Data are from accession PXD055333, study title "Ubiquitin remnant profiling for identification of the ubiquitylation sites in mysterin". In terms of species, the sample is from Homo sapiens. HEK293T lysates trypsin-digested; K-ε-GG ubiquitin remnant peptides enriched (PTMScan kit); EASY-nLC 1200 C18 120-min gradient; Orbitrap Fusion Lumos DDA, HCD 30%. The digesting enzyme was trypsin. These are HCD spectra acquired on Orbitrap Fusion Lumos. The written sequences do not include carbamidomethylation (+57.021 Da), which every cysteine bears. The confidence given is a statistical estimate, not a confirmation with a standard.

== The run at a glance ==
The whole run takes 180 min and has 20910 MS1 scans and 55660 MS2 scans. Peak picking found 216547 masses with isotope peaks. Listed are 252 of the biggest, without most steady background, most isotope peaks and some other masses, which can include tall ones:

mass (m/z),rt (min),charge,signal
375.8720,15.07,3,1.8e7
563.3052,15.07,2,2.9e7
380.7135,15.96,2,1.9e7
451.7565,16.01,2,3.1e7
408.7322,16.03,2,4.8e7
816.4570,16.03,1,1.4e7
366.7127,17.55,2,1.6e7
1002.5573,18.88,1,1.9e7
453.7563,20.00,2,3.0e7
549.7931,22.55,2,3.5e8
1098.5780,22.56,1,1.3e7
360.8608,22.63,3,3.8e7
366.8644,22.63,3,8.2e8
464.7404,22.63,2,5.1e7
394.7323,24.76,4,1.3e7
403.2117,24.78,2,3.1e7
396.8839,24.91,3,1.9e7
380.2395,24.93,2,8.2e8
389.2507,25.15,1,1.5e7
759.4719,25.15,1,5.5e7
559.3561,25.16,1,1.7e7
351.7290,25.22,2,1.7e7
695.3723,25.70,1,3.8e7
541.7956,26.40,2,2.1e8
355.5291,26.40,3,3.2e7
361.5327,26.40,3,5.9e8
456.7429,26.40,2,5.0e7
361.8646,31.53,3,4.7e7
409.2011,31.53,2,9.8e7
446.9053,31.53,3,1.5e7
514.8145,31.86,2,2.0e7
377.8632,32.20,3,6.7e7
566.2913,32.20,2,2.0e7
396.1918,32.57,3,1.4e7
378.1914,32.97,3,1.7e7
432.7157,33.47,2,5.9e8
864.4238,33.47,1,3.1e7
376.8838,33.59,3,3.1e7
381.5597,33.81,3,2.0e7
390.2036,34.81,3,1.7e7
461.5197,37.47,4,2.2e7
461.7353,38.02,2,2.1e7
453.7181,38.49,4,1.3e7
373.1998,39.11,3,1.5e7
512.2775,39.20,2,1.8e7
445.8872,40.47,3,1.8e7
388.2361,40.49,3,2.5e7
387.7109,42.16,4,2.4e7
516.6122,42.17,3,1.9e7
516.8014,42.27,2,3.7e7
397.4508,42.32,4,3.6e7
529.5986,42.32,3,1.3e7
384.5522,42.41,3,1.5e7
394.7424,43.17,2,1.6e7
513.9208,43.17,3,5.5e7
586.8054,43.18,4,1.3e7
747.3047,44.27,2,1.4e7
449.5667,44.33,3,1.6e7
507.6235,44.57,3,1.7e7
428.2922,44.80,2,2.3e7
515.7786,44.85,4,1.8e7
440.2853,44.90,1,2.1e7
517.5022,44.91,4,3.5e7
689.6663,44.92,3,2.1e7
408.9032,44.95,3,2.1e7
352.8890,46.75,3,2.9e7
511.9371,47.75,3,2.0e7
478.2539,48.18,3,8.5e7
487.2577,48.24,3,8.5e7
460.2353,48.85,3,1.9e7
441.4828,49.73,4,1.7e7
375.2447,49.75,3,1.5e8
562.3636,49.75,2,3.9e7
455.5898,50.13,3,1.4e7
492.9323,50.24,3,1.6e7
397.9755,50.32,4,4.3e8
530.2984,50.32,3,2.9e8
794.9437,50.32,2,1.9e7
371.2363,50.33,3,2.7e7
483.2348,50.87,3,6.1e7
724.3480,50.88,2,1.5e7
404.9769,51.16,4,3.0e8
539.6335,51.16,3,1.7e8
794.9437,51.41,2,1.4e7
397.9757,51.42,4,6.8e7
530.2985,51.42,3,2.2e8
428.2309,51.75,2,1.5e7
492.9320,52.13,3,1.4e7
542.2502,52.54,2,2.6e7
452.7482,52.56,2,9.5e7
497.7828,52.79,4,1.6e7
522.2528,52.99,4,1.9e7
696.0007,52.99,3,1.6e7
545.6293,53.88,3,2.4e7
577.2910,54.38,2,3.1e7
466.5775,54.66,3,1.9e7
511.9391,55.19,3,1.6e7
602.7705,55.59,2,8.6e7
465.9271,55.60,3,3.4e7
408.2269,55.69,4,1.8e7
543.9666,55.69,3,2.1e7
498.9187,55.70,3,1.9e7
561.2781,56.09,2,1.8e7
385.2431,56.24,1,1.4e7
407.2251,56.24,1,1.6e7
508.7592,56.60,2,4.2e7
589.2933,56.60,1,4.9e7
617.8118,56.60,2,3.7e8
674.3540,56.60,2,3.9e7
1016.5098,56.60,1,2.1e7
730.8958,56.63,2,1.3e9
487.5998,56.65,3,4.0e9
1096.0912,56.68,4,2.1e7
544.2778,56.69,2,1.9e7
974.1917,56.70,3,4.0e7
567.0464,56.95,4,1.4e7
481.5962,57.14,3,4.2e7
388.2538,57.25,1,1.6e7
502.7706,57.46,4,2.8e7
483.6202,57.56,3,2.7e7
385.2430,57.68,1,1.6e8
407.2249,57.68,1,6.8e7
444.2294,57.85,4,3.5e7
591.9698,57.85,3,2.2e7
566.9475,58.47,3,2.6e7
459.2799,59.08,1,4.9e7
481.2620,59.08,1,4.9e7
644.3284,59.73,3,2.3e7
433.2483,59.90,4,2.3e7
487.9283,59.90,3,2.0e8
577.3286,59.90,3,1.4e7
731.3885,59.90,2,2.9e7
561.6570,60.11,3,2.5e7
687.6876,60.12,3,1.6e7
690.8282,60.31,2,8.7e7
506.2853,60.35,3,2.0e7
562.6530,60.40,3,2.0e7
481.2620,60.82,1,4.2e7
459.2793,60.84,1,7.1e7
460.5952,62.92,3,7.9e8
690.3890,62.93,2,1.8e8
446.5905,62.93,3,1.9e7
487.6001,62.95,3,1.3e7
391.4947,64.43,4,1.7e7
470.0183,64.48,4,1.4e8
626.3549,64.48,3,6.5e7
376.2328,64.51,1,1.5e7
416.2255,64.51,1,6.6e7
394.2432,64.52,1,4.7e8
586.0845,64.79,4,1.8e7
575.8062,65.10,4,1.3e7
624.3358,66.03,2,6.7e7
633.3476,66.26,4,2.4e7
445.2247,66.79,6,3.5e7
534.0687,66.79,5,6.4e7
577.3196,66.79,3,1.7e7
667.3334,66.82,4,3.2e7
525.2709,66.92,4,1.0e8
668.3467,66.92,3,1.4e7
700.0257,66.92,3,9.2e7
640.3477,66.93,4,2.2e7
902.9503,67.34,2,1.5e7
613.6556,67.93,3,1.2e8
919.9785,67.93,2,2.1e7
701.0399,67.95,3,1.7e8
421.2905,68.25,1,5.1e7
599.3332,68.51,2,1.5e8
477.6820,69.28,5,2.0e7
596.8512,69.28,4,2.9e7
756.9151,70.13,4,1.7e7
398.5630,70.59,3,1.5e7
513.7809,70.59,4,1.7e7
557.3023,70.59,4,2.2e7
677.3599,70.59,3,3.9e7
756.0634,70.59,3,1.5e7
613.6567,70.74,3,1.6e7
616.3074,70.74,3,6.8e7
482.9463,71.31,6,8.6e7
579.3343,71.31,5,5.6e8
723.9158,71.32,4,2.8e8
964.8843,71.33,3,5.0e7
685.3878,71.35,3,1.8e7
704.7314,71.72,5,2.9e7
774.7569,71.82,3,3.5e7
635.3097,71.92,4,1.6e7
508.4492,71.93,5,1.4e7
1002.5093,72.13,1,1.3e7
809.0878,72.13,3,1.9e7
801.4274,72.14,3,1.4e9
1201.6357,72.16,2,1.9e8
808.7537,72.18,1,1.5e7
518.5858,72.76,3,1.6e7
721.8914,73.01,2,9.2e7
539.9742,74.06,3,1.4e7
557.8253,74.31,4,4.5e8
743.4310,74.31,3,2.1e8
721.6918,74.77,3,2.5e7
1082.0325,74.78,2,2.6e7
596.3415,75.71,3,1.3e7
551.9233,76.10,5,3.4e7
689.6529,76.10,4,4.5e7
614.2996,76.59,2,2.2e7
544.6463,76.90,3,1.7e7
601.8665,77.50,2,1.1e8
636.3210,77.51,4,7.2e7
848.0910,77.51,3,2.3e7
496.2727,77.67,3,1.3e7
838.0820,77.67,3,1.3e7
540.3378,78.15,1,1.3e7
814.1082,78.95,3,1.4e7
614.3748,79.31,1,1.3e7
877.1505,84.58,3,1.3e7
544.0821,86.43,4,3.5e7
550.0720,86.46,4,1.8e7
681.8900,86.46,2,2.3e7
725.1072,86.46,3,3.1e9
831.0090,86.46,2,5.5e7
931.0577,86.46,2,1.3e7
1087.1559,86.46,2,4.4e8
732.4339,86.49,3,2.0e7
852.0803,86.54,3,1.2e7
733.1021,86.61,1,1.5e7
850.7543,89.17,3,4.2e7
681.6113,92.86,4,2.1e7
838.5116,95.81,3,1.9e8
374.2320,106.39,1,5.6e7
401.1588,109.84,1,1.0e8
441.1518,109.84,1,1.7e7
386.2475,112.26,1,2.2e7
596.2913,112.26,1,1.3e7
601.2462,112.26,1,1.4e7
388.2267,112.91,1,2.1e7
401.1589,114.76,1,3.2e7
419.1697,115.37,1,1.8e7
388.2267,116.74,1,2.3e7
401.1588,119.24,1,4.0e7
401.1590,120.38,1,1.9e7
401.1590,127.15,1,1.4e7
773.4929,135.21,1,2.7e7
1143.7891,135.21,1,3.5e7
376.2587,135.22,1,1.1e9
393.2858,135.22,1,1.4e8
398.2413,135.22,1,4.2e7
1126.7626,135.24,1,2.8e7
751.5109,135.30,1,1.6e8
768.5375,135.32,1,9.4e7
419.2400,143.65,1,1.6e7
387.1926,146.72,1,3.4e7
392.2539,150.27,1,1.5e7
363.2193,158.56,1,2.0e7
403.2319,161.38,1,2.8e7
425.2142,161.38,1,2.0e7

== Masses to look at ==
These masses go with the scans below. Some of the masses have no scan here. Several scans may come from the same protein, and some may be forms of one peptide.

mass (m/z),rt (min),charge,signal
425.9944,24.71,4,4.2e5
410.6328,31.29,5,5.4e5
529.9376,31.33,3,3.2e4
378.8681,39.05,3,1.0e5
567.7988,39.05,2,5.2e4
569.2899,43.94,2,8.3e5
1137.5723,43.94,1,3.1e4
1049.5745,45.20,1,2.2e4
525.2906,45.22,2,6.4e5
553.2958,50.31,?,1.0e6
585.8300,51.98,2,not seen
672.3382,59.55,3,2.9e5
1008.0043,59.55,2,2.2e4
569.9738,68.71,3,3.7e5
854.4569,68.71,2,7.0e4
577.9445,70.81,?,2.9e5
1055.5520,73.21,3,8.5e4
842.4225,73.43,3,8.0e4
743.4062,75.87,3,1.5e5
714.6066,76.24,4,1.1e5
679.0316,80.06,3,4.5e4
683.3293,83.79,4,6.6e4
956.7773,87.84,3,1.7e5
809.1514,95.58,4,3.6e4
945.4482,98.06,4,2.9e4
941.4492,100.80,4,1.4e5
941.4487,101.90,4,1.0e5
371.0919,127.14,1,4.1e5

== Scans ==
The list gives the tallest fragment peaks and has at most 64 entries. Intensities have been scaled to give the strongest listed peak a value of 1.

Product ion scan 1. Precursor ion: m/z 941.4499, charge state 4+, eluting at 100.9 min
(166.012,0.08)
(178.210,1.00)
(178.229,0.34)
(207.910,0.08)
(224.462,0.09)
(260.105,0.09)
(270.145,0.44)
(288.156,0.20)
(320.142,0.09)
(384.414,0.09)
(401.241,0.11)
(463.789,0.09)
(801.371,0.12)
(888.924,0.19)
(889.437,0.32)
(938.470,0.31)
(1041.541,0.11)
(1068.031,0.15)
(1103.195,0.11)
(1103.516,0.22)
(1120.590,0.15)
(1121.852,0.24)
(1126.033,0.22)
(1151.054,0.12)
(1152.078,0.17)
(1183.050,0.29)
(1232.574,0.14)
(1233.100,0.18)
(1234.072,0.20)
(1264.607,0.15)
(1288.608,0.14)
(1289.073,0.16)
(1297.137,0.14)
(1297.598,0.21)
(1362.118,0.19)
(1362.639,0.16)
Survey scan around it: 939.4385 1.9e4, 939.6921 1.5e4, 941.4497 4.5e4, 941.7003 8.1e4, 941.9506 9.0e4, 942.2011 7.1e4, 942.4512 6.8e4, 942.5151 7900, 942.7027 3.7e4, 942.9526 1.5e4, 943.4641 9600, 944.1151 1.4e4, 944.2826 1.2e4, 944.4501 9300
Assigned peaks: y13^2 (888.924); y14^2 +V (938.470); y16^2 +CV (1068.031); y18^2 +DD (1183.050); y19^2 +V (1232.574); y21^2 +MQ (1362.118); b3 +STV (288.156); b4 +I (401.241); b3-H2O (270.145)
Top candidate: STVIGPGELWMQVDDCVVAQNM[+15.9949]HELFLEK[+114.0429]MR, tentative or STVIGPGELWMQVDDCVVAQNMHELFLEK[+114.0429]M[+15.9949]R, tentative

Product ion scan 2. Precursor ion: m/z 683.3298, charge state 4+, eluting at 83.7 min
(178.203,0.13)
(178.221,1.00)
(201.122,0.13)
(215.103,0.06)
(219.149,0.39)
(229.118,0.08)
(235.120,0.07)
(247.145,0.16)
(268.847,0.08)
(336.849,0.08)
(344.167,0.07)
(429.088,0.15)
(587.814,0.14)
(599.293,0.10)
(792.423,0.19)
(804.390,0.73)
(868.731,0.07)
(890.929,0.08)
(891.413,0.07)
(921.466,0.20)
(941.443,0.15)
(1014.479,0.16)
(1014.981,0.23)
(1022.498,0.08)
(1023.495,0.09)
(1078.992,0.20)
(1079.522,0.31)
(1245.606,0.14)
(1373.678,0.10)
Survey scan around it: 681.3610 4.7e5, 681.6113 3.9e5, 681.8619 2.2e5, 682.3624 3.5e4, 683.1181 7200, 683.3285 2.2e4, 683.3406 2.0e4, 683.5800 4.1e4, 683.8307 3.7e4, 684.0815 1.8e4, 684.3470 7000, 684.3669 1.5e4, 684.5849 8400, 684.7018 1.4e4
Assigned peaks: y4 (599.293); y8 (1245.606); y9 +Q (1373.678); y11^2 +PH (804.390); y15^2 (1014.479); y16^2 +E (1078.992); b2 +VF (247.145); a2 (219.149); y15^2+i (1014.981)
Top candidate: VFVDIEFTGDPHQFEQK[+114.0429]FNYR, fairly confident

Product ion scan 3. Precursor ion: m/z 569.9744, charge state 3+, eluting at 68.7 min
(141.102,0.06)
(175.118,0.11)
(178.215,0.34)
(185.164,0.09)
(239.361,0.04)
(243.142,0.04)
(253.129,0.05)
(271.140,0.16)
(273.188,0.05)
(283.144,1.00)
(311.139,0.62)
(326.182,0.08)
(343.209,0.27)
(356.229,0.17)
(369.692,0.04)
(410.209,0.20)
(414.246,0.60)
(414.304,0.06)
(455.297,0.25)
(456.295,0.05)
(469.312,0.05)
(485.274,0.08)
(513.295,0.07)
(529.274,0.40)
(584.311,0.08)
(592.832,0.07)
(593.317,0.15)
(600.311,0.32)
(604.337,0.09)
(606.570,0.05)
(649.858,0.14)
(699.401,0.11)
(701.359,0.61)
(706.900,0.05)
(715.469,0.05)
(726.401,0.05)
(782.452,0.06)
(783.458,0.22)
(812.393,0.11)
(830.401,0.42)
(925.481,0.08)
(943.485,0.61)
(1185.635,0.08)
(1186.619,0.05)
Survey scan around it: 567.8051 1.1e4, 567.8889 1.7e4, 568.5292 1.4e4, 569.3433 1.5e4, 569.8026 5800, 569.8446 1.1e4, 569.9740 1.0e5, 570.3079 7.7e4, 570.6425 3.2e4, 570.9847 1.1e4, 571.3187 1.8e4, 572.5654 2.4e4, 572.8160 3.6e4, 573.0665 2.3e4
Assigned peaks: y1 +R (175.118); y3 +PA (343.209); y4 +A (414.246); y5 +D (529.274); y6 +A (600.311); y7 +T (701.359); y8 +E (830.401); y9 +L (943.485); y10^2 +K[+114.0429] (593.317); y11^2 +L (649.858); b2 +YF (311.139); b3 +V (410.209); y3-NH3 (326.182); y8-H2O (812.393); y9-H2O (925.481); y10-H2O^2 (584.311); a2 (283.144); internal LK[+114.0429] (356.229); internal VLK[+114.0429] (455.297); internal LK[+114.0429]L (469.312); internal K[+114.0429]LE (485.274)
Top candidate: YFVLK[+114.0429]LETADAPAR, confident

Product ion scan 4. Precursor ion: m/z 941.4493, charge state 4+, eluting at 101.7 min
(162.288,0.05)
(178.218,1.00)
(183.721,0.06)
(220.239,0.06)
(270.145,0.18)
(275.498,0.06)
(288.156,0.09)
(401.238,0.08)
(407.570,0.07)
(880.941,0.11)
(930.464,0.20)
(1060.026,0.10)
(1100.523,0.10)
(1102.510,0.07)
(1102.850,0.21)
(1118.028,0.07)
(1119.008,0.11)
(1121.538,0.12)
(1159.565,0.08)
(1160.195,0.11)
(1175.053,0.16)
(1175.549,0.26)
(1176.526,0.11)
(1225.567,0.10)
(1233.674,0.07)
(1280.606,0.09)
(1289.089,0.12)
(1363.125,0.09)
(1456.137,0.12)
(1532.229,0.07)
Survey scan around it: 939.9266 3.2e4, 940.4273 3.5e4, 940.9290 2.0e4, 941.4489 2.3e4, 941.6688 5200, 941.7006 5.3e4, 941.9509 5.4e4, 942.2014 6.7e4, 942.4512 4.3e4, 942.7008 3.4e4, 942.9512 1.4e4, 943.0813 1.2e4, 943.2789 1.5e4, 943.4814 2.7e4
Assigned peaks: y13^2 (880.941); y14^2 +V (930.464); y16^2 +CV (1060.026); y18^2 +DD (1175.053); y26^3 (1102.510); y27^3 +G (1121.538); b3 +STV (288.156); b4 +I (401.238); b3-H2O (270.145); y26^3+i (1102.850); y18^2+i (1175.549)
Top candidate: STVIGPGELWM[+15.9949]QVDDCVVAQNMHELFLEK[+114.0429]MR, tentative

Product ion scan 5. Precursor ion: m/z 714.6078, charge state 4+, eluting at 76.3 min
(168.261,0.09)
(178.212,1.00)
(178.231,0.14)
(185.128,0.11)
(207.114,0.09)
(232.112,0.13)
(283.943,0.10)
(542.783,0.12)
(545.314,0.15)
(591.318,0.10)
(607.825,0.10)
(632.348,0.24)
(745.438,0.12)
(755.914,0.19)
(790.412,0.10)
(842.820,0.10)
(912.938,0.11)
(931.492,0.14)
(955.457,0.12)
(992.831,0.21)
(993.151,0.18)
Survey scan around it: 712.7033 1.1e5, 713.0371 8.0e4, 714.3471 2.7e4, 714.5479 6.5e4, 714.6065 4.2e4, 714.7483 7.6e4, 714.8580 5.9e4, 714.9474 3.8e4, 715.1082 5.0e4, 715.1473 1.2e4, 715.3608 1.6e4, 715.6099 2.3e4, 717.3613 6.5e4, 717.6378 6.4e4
Assigned peaks: y5 (545.314); y6 +S (632.348); y7 +I (745.438); y9 +GE (931.492); b2 +IA (185.128)
Top candidate: IAVAAQNCYK[+114.0429]VTN[+0.9840]GAFTGEISPGMIK, tentative or IAVAAQN[+0.9840]CYK[+114.0429]VTNGAFTGEISPGMIK, doubtful

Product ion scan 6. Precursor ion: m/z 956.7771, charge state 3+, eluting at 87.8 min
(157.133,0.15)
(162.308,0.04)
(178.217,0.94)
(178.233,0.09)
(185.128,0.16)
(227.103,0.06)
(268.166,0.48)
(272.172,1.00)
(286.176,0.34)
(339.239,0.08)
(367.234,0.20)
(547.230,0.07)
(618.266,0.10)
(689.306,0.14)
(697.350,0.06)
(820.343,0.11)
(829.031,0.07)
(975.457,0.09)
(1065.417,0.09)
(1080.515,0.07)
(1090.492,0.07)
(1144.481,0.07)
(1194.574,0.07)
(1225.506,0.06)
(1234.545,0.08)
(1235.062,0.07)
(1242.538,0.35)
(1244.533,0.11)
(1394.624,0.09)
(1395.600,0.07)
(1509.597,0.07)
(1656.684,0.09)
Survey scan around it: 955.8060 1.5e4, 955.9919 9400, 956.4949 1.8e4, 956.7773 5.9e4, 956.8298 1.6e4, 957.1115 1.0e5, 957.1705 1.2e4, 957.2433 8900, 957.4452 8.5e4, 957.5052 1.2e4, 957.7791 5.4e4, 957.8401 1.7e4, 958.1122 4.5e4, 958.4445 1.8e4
Assigned peaks: y2 +PR (272.172); y4 +CD (547.230); y5 +A (618.266); y6 +A (689.306); y7 +M (820.343); y9 +NM (1065.417); y11 +SK[+114.0429] (1394.624); y12 +D (1509.597); y13 +F (1656.684); y20^2 (1242.538); b2 +AL (185.128); b3 +T (286.176); b18^2 (1090.492); b3-H2O (268.166); b4-H2O (367.234); a2 (157.133); internal PE (227.103); internal PELTQQ (697.350)
Top candidate: ALTVPELTQQMFDSK[+114.0429]NMMAACDPR, confident

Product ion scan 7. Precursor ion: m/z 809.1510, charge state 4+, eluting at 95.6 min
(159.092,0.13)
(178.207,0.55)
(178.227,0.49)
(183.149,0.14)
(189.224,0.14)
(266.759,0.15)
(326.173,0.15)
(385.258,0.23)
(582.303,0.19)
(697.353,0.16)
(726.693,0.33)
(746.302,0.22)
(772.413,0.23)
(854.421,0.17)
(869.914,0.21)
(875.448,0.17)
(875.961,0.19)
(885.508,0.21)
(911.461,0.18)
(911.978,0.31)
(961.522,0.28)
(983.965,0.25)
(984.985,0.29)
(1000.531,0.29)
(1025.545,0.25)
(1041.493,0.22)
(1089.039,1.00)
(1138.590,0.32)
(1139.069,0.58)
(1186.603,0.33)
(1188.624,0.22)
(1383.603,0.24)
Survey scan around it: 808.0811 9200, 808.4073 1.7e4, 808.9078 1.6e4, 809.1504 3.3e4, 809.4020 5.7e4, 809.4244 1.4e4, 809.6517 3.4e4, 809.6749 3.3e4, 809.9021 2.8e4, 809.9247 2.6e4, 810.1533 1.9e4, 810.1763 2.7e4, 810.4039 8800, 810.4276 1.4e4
Assigned peaks: y4 (582.303); y11 (1383.603); y13^2 +IK[+114.0429] (869.914); y15^2 +EV (983.965); y17^2 +PL (1089.039); y18^2 +V (1138.590); b7 (746.302)
Top candidate: NTDSDVNLVVPLEVIK[+114.0429]GDHEFTDYMIR, fairly confident

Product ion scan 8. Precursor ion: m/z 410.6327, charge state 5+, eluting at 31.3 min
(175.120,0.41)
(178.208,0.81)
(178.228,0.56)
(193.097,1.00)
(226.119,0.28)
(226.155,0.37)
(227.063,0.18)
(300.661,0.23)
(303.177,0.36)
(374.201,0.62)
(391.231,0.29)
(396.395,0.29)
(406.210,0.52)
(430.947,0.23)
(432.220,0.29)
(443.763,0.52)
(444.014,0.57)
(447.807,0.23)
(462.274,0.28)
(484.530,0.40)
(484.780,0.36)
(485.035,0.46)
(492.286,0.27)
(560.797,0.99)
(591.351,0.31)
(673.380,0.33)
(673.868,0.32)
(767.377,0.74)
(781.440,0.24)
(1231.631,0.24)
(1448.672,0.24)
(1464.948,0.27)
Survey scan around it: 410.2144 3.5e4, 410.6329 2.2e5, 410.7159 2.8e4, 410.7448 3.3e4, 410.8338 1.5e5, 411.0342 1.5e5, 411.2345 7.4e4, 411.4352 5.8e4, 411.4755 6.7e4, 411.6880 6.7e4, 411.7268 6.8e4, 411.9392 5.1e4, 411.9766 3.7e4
Assigned peaks: y1 +R (175.120); y2 +Q (303.177); y3 +E (432.220); y6 +PTH (767.377); y9^2 +PQK (560.797); y9^3 (374.201); y11^2 +PK (673.380); b4 (462.274); a2 (193.097)
Top candidate: GYKIK[+114.0429]PKPQKPTHEQR, tentative or GYK[+114.0429]IKPKPQKPTHEQR, doubtful or GYKIKPK[+114.0429]PQKPTHEQR, doubtful

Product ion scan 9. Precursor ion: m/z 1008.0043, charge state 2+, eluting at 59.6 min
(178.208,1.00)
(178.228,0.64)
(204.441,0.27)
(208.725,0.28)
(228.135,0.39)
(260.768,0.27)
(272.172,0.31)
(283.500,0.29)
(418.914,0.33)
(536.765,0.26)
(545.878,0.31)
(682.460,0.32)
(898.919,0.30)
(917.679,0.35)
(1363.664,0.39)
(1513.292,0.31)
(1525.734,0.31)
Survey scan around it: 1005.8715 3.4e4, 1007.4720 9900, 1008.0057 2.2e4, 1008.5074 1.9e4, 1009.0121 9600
Assigned peaks: y2 +PR (272.172); y12 (1525.734); b2 +IN (228.135)
Top candidate: INVYYNEATGNK[+114.0429]YVPR, tentative

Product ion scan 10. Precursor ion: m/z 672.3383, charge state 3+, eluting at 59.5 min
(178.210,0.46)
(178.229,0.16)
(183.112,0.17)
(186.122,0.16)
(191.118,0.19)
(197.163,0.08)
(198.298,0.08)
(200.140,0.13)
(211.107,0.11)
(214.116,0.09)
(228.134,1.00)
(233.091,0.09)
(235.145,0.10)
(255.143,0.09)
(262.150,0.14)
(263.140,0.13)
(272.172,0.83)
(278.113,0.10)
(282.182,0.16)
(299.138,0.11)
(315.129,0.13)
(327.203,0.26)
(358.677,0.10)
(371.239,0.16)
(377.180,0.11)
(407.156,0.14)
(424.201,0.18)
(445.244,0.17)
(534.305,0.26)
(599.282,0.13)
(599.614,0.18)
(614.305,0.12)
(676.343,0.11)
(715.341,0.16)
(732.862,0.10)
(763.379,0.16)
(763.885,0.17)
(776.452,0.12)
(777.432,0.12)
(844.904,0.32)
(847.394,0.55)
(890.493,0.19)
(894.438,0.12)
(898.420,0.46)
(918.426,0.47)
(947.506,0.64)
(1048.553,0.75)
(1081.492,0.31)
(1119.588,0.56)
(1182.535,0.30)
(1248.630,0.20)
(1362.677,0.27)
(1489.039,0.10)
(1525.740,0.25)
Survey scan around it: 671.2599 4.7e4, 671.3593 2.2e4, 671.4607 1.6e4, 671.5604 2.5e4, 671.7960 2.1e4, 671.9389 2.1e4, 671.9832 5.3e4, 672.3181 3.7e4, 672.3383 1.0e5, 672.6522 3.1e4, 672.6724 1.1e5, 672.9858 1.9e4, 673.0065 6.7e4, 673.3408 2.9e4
Assigned peaks: y2 +PR (272.172); y3 +V (371.239); y3^2 (186.122); y4 +Y (534.305); y5 +K[+114.0429] (776.452); y6 +N (890.493); y7 +G (947.506); y8 +T (1048.553); y9 +A (1119.588); y10 +E (1248.630); y11 +N (1362.677); y12 +Y (1525.740); y12^2 (763.379); y13^2 +Y (844.904); y14^2 +V (894.438); b2 +IN (228.134); b3 +V (327.203); y2-NH3 (255.143); b2-NH3 (211.107); a2 (200.140); internal NV (214.116); internal VY-CO (235.145); internal VY (263.140); internal YN (278.113); internal NEA (315.129); internal NVY (377.180); internal YNE (407.156); y12^2+i (763.885)
Top candidate: INVYYNEATGNK[+114.0429]YVPR, confident

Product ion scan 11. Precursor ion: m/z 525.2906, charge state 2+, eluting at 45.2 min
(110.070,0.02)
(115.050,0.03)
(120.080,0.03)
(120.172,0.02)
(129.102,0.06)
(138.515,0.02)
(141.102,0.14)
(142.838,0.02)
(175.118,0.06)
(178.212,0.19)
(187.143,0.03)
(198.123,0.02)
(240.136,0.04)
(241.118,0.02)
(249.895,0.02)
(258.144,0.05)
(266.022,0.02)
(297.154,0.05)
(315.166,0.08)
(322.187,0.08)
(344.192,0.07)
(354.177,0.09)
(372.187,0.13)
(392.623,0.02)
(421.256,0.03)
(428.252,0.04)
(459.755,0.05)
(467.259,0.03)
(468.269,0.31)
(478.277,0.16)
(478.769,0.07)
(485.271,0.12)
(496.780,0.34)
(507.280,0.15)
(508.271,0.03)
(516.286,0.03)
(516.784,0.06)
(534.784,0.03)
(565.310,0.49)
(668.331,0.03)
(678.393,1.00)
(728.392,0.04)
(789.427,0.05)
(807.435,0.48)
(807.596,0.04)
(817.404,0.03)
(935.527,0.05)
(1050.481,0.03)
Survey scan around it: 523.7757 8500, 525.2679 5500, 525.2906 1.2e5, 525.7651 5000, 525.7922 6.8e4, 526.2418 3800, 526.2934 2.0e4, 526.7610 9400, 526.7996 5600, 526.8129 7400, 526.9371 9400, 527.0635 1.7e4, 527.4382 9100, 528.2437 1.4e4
Assigned peaks: y1 +R (175.118); y2 +F (322.187); y3 +V (421.256); y4 +G (478.277); y5 +S (565.310); y6 +L (678.393); y7 +E (807.435); b2 +K[+114.0429]E (372.187); b3 +L (485.271); b5^2 +SG (315.166); b6 +V (728.392); y7-H2O (789.427); b2-H2O (354.177); b3-H2O (467.259); a2 (344.192); precursor-H2O^2 (516.286); internal LSG-H2O (240.136); internal LSG (258.144); F immonium (120.080)
Top candidate: K[+114.0429]ELSGVFR, confident

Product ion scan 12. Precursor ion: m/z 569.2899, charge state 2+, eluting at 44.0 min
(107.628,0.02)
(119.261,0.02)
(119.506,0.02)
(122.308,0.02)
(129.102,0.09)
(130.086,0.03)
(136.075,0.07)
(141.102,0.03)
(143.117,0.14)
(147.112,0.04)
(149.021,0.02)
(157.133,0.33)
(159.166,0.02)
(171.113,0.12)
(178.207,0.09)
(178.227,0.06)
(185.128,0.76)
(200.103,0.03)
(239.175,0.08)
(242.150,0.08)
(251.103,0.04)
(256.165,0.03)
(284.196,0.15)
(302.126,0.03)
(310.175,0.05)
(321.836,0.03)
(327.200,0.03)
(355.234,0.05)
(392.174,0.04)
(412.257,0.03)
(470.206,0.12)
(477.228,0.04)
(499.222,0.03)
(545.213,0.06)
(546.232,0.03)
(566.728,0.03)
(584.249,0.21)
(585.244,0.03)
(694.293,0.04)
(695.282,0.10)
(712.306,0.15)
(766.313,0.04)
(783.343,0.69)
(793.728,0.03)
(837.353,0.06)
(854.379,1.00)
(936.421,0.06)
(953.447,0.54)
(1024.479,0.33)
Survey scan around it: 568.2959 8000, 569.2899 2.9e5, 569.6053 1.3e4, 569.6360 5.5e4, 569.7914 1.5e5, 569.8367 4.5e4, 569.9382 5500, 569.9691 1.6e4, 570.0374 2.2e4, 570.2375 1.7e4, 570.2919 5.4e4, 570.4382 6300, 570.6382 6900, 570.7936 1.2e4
Assigned peaks: y1 +K (147.112); y2 +Y (310.175); y3 +C (470.206); y4 +N (584.249); y5 +Q (712.306); y6 +A (783.343); y6^2 (392.174); y7 +A (854.379); y8 +V (953.447); y8^2 (477.228); y9 +A (1024.479); b2 +IA (185.128); b3 +V (284.196); b4 +A (355.234); y1-H2O (129.102); y1-NH3 (130.086); y5-NH3 (695.282); y6-NH3 (766.313); y7-NH3 (837.353); y8-NH3 (936.421); a2 (157.133); internal AV-CO (143.117); internal AV (171.113); internal AQ (200.103); internal AVA (242.150); Y immonium (136.075)
Top candidate: IAVAAQNCYK, confident

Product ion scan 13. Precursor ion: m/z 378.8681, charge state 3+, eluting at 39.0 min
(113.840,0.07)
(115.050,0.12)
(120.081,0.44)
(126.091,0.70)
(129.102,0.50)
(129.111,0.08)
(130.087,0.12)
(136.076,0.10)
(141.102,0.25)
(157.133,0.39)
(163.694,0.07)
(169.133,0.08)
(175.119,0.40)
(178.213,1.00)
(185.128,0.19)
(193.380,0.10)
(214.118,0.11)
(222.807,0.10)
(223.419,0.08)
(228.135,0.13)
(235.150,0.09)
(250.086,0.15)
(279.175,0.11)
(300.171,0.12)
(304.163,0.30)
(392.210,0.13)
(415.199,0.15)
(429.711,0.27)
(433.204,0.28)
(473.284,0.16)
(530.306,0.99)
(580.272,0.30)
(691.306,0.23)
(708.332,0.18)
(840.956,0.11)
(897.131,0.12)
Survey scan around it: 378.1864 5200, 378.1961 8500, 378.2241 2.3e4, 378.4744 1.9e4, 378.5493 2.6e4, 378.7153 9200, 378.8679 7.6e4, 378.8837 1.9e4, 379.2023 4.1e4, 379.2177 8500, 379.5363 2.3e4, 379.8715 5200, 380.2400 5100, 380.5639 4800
Assigned peaks: y1 +R (175.119); y2 +E (304.163); y3 +E (433.204); y4 +F (580.272); y5 +Q (708.332); b2 +AL (185.128); y5-NH3 (691.306); a2 (157.133); F immonium (120.081)
Top candidate: ALK[+114.0429]QFEER, confident

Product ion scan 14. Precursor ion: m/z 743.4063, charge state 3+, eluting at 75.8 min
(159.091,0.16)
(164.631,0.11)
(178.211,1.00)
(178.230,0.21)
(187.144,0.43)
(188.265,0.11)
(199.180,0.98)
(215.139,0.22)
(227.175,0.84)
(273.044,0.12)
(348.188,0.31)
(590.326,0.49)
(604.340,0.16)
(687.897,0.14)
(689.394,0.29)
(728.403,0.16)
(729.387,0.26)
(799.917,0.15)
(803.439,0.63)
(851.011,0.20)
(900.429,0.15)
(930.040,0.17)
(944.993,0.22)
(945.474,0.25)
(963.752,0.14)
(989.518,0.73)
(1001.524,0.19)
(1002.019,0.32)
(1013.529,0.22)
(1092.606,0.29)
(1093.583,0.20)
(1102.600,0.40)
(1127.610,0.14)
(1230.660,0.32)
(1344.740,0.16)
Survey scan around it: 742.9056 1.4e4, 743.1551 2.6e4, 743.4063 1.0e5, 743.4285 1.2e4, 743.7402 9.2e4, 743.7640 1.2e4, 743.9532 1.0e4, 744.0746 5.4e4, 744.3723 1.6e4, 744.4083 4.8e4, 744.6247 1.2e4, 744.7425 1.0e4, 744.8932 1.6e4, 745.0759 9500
Assigned peaks: y3 +SNK (348.188); y4 +K[+114.0429] (590.326); y5 +V (689.394); y6 +N (803.439); y7 +W (989.518); y8 +L (1102.600); y9 +Q (1230.660); y17^2 (1001.524); b2 +IL (227.175); y13-NH3^2 (799.917); a2 (199.180); W immonium (159.091); y17^2+i (1002.019)
Top candidate: ILLGSEQGSLQLWNVK[+114.0429]SNK, confident

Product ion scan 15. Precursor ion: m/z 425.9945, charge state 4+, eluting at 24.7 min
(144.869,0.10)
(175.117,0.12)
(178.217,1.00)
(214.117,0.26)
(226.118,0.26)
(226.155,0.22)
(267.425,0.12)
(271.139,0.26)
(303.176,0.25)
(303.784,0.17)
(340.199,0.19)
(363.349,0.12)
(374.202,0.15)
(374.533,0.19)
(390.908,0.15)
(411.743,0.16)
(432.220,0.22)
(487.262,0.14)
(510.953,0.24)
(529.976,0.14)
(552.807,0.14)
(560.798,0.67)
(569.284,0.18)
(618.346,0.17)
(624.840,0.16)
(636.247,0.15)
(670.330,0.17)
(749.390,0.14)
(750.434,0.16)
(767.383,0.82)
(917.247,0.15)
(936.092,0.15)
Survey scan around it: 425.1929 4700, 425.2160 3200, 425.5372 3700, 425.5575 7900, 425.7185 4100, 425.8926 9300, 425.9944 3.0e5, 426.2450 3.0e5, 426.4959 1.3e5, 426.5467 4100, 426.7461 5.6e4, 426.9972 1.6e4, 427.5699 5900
Assigned peaks: y1 +R (175.117); y2 +Q (303.176); y3 +E (432.220); y4 +H (569.284); y5 +T (670.330); y6 +P (767.383); y9^2 +PQK (560.798); y9^3 (374.202); y10^2 +K (624.840); y9^3+i (374.533)
Top candidate: IK[+114.0429]PKPQKPTHEQR, leaning or IKPK[+114.0429]PQKPTHEQR, doubtful

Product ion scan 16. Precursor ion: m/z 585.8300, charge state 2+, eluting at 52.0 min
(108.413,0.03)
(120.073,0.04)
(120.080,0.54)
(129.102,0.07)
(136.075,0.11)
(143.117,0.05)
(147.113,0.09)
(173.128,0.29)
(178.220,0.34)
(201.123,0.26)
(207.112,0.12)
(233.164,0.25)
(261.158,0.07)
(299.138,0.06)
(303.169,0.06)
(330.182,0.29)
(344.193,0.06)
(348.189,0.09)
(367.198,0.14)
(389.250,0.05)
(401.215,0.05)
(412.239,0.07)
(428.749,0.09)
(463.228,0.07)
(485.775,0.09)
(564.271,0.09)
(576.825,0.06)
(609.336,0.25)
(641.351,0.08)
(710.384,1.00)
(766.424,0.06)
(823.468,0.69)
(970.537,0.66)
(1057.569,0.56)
Assigned peaks: y1 +K (147.113); y3 +GY (367.198); y4 +K[+114.0429] (609.336); y5 +T (710.384); y6 +I (823.468); y6^2 (412.239); y7 +F (970.537); y7^2 (485.775); y8 +S (1057.569); b2 +LS (201.123); b3 +F (348.189); y1-H2O (129.102); b3-H2O (330.182); a2 (173.128); precursor-H2O^2 (576.825); internal FI-CO (233.164); internal FI (261.158); internal TK[+114.0429] (344.193); internal TK[+114.0429]G (401.215); internal K[+114.0429]GY (463.228); F immonium (120.080); Y immonium (136.075)
Top candidate: LSFITK[+114.0429]GYK, confident

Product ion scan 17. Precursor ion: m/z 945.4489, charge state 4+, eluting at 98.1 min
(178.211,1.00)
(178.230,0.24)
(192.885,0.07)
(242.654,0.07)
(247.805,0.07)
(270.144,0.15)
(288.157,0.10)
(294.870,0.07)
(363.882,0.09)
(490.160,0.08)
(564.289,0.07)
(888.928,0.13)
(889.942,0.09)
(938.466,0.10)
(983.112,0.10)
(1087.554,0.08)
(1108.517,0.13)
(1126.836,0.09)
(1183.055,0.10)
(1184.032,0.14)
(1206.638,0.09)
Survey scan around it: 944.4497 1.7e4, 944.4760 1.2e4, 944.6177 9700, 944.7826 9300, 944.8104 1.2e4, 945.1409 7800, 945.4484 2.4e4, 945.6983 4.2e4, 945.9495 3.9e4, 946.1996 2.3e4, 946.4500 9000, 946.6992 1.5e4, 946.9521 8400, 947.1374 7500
Assigned peaks: y3 +K[+114.0429]M[+15.9949]R (564.289); y13^2 (888.928); y14^2 +V (938.466); y18^2 (1183.055); y27^3 (1126.836); b3 +STV (288.157); b3-H2O (270.144); internal VDDC (490.160)
Top candidate: STVIGPGELWM[+15.9949]QVDDCVVAQNMHELFLEK[+114.0429]M[+15.9949]R, tentative or STVIGPGELWM[+15.9949]QVDDCVVAQNM[+15.9949]HELFLEK[+114.0429]MR, doubtful

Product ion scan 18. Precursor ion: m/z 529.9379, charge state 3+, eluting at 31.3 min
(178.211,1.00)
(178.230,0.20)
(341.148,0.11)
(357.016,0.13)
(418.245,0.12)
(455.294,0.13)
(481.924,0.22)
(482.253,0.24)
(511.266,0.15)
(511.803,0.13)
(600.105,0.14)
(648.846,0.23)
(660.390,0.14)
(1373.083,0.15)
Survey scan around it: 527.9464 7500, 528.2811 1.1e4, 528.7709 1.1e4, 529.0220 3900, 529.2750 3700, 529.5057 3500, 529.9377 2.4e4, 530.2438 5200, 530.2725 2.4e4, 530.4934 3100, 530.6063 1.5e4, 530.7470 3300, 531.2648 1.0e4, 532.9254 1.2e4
Assigned peaks: y4 (418.245); y5 +K[+114.0429] (660.390); y11^2 (648.846); y12^3 +F (481.924)
Top candidate: GSFGKDQAHK[+114.0429]GSVR, tentative or GSFGK[+114.0429]DQAHKGSVR, doubtful

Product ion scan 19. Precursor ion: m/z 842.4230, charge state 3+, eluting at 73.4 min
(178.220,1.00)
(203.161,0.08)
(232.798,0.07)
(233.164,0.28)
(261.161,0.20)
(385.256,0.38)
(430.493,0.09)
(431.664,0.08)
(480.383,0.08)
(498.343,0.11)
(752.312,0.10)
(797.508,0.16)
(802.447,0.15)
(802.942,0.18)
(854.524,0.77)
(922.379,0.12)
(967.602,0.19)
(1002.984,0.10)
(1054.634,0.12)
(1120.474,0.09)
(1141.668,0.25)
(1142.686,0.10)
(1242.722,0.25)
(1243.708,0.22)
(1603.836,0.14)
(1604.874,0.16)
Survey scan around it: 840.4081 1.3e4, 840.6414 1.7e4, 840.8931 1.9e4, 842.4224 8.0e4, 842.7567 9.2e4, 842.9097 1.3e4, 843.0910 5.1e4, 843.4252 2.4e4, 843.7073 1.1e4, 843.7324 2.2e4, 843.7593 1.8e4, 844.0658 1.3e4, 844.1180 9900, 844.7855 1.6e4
Assigned peaks: y3 +PIR (385.256); y4 +I (498.343); y6 +GK[+114.0429] (797.508); y7 +G (854.524); y8 +L (967.602); y9 +S (1054.634); y10 +S (1141.668); y11 +T (1242.722); y14^2 +PTY (802.447); b2 +FL (261.161); b8 (922.379); b10 +PT (1120.474); a2 (233.164); y14^2+i (802.942)
Top candidate: FLEENSSDPTYTSSLGGK[+114.0429]IPIR, confident

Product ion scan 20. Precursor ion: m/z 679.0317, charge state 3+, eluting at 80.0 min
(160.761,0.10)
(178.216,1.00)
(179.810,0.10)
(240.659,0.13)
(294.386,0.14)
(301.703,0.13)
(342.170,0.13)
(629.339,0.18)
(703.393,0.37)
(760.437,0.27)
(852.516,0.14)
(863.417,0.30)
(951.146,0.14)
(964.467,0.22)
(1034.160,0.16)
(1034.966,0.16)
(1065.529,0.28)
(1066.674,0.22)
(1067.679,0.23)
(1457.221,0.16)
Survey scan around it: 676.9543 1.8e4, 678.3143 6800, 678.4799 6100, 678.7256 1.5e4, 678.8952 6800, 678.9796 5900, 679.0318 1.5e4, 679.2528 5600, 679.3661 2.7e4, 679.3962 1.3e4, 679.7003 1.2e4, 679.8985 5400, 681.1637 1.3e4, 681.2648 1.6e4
Assigned peaks: y6 (703.393); y7 +C (863.417); y8 +T (964.467); y9 +T (1065.529); b6 (760.437); y5-NH3 (629.339)
Top candidate: GK[+114.0429]LYLAPLTTCGNLPFR, fairly confident

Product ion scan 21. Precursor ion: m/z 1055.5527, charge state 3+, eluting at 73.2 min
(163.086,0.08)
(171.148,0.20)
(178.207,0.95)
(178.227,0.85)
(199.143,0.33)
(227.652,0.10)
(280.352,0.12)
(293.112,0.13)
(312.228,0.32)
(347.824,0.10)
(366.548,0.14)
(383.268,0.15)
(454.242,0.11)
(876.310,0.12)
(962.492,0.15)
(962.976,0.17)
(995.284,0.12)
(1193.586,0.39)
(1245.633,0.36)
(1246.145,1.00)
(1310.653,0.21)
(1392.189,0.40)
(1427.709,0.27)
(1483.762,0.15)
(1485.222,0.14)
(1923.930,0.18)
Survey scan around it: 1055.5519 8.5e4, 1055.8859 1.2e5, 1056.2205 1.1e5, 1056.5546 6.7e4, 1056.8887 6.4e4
Assigned peaks: y10 (1193.586); y17 (1923.930); y17^2 (962.492); y22^2 (1245.633); y26^2 (1483.762); b2 +VV (199.143); b3 +L (312.228); b4 +A (383.268); a2 (171.148); internal PVWA (454.242); y22^2+i (1246.145)
Top candidate: VVLAYEPVWAIGTGK[+114.0429]TATPQQAQEVHEK, tentative

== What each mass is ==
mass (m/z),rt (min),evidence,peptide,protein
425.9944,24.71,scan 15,IK[+114.0429]PKPQKPTHEQR (site uncertain),IRS4
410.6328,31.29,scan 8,GYKIK[+114.0429]PKPQKPTHEQR (site uncertain),IRS4
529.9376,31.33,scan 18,GSFGKDQAHK[+114.0429]GSVR (uncertain),"WDR36, if the peptide is right"
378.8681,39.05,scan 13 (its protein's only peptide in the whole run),ALK[+114.0429]QFEER,LMBRD1 (rests on one peptide)
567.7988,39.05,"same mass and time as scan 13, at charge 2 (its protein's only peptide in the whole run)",ALK[+114.0429]QFEER,LMBRD1 (rests on one peptide)
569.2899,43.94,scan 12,IAVAAQNCYK,TPI1
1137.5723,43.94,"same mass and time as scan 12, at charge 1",IAVAAQNCYK,TPI1
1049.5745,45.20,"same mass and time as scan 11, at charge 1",K[+114.0429]ELSGVFR,IRS4
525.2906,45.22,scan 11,K[+114.0429]ELSGVFR,IRS4
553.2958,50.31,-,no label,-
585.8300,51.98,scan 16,LSFITK[+114.0429]GYK,IRS4
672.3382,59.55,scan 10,INVYYNEATGNK[+114.0429]YVPR,TUBB2B
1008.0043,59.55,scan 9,INVYYNEATGNK[+114.0429]YVPR (uncertain),"TUBB2B, if the peptide is right"
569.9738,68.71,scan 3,YFVLK[+114.0429]LETADAPAR,IRS4
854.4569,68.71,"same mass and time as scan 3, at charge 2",YFVLK[+114.0429]LETADAPAR,IRS4
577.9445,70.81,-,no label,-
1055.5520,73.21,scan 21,VVLAYEPVWAIGTGK[+114.0429]TATPQQAQEVHEK (uncertain),"TPI1, if the peptide is right"
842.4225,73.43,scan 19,FLEENSSDPTYTSSLGGK[+114.0429]IPIR,EPHB4
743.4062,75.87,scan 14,ILLGSEQGSLQLWNVK[+114.0429]SNK,WDR36
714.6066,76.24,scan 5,IAVAAQNCYK[+114.0429]VTN[+0.9840]GAFTGEISPGMIK (only a guess),"TPI1, if the peptide is right"
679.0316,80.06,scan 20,GK[+114.0429]LYLAPLTTCGNLPFR,DUS3L
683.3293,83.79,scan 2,VFVDIEFTGDPHQFEQK[+114.0429]FNYR,UBE4A
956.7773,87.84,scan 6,ALTVPELTQQMFDSK[+114.0429]NMMAACDPR,TUBB2B (or a close relative)
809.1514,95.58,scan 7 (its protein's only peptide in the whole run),NTDSDVNLVVPLEVIK[+114.0429]GDHEFTDYMIR,CMTR1 (rests on one peptide)
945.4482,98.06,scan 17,STVIGPGELWM[+15.9949]QVDDCVVAQNMHELFLEK[+114.0429]M[+15.9949]R (only a guess),"IRS4, if the peptide is right"
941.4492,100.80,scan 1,STVIGPGELWMQVDDCVVAQNM[+15.9949]HELFLEK[+114.0429]MR (site uncertain),IRS4
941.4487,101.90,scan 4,STVIGPGELWM[+15.9949]QVDDCVVAQNMHELFLEK[+114.0429]MR (uncertain),"IRS4, if the peptide is right"
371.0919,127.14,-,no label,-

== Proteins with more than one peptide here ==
- Scans 1, 3, 8, 11, 15 and 16: 6 peptides of Insulin receptor substrate 4 (IRS4, O14654). These scans cover residues 95-108, 248-255, 299-329 and 892-913 of its 1257 residues. Scans 4 and 17 may belong here too.
- Scans 6 and 10: 2 peptides of Tubulin beta-2B chain (TUBB2B, Q9BVA1). These scans cover residues 47-62 and 283-306 of its 445 residues. 1 of the peptides could also come from a close relative. Scan 9 may belong here too.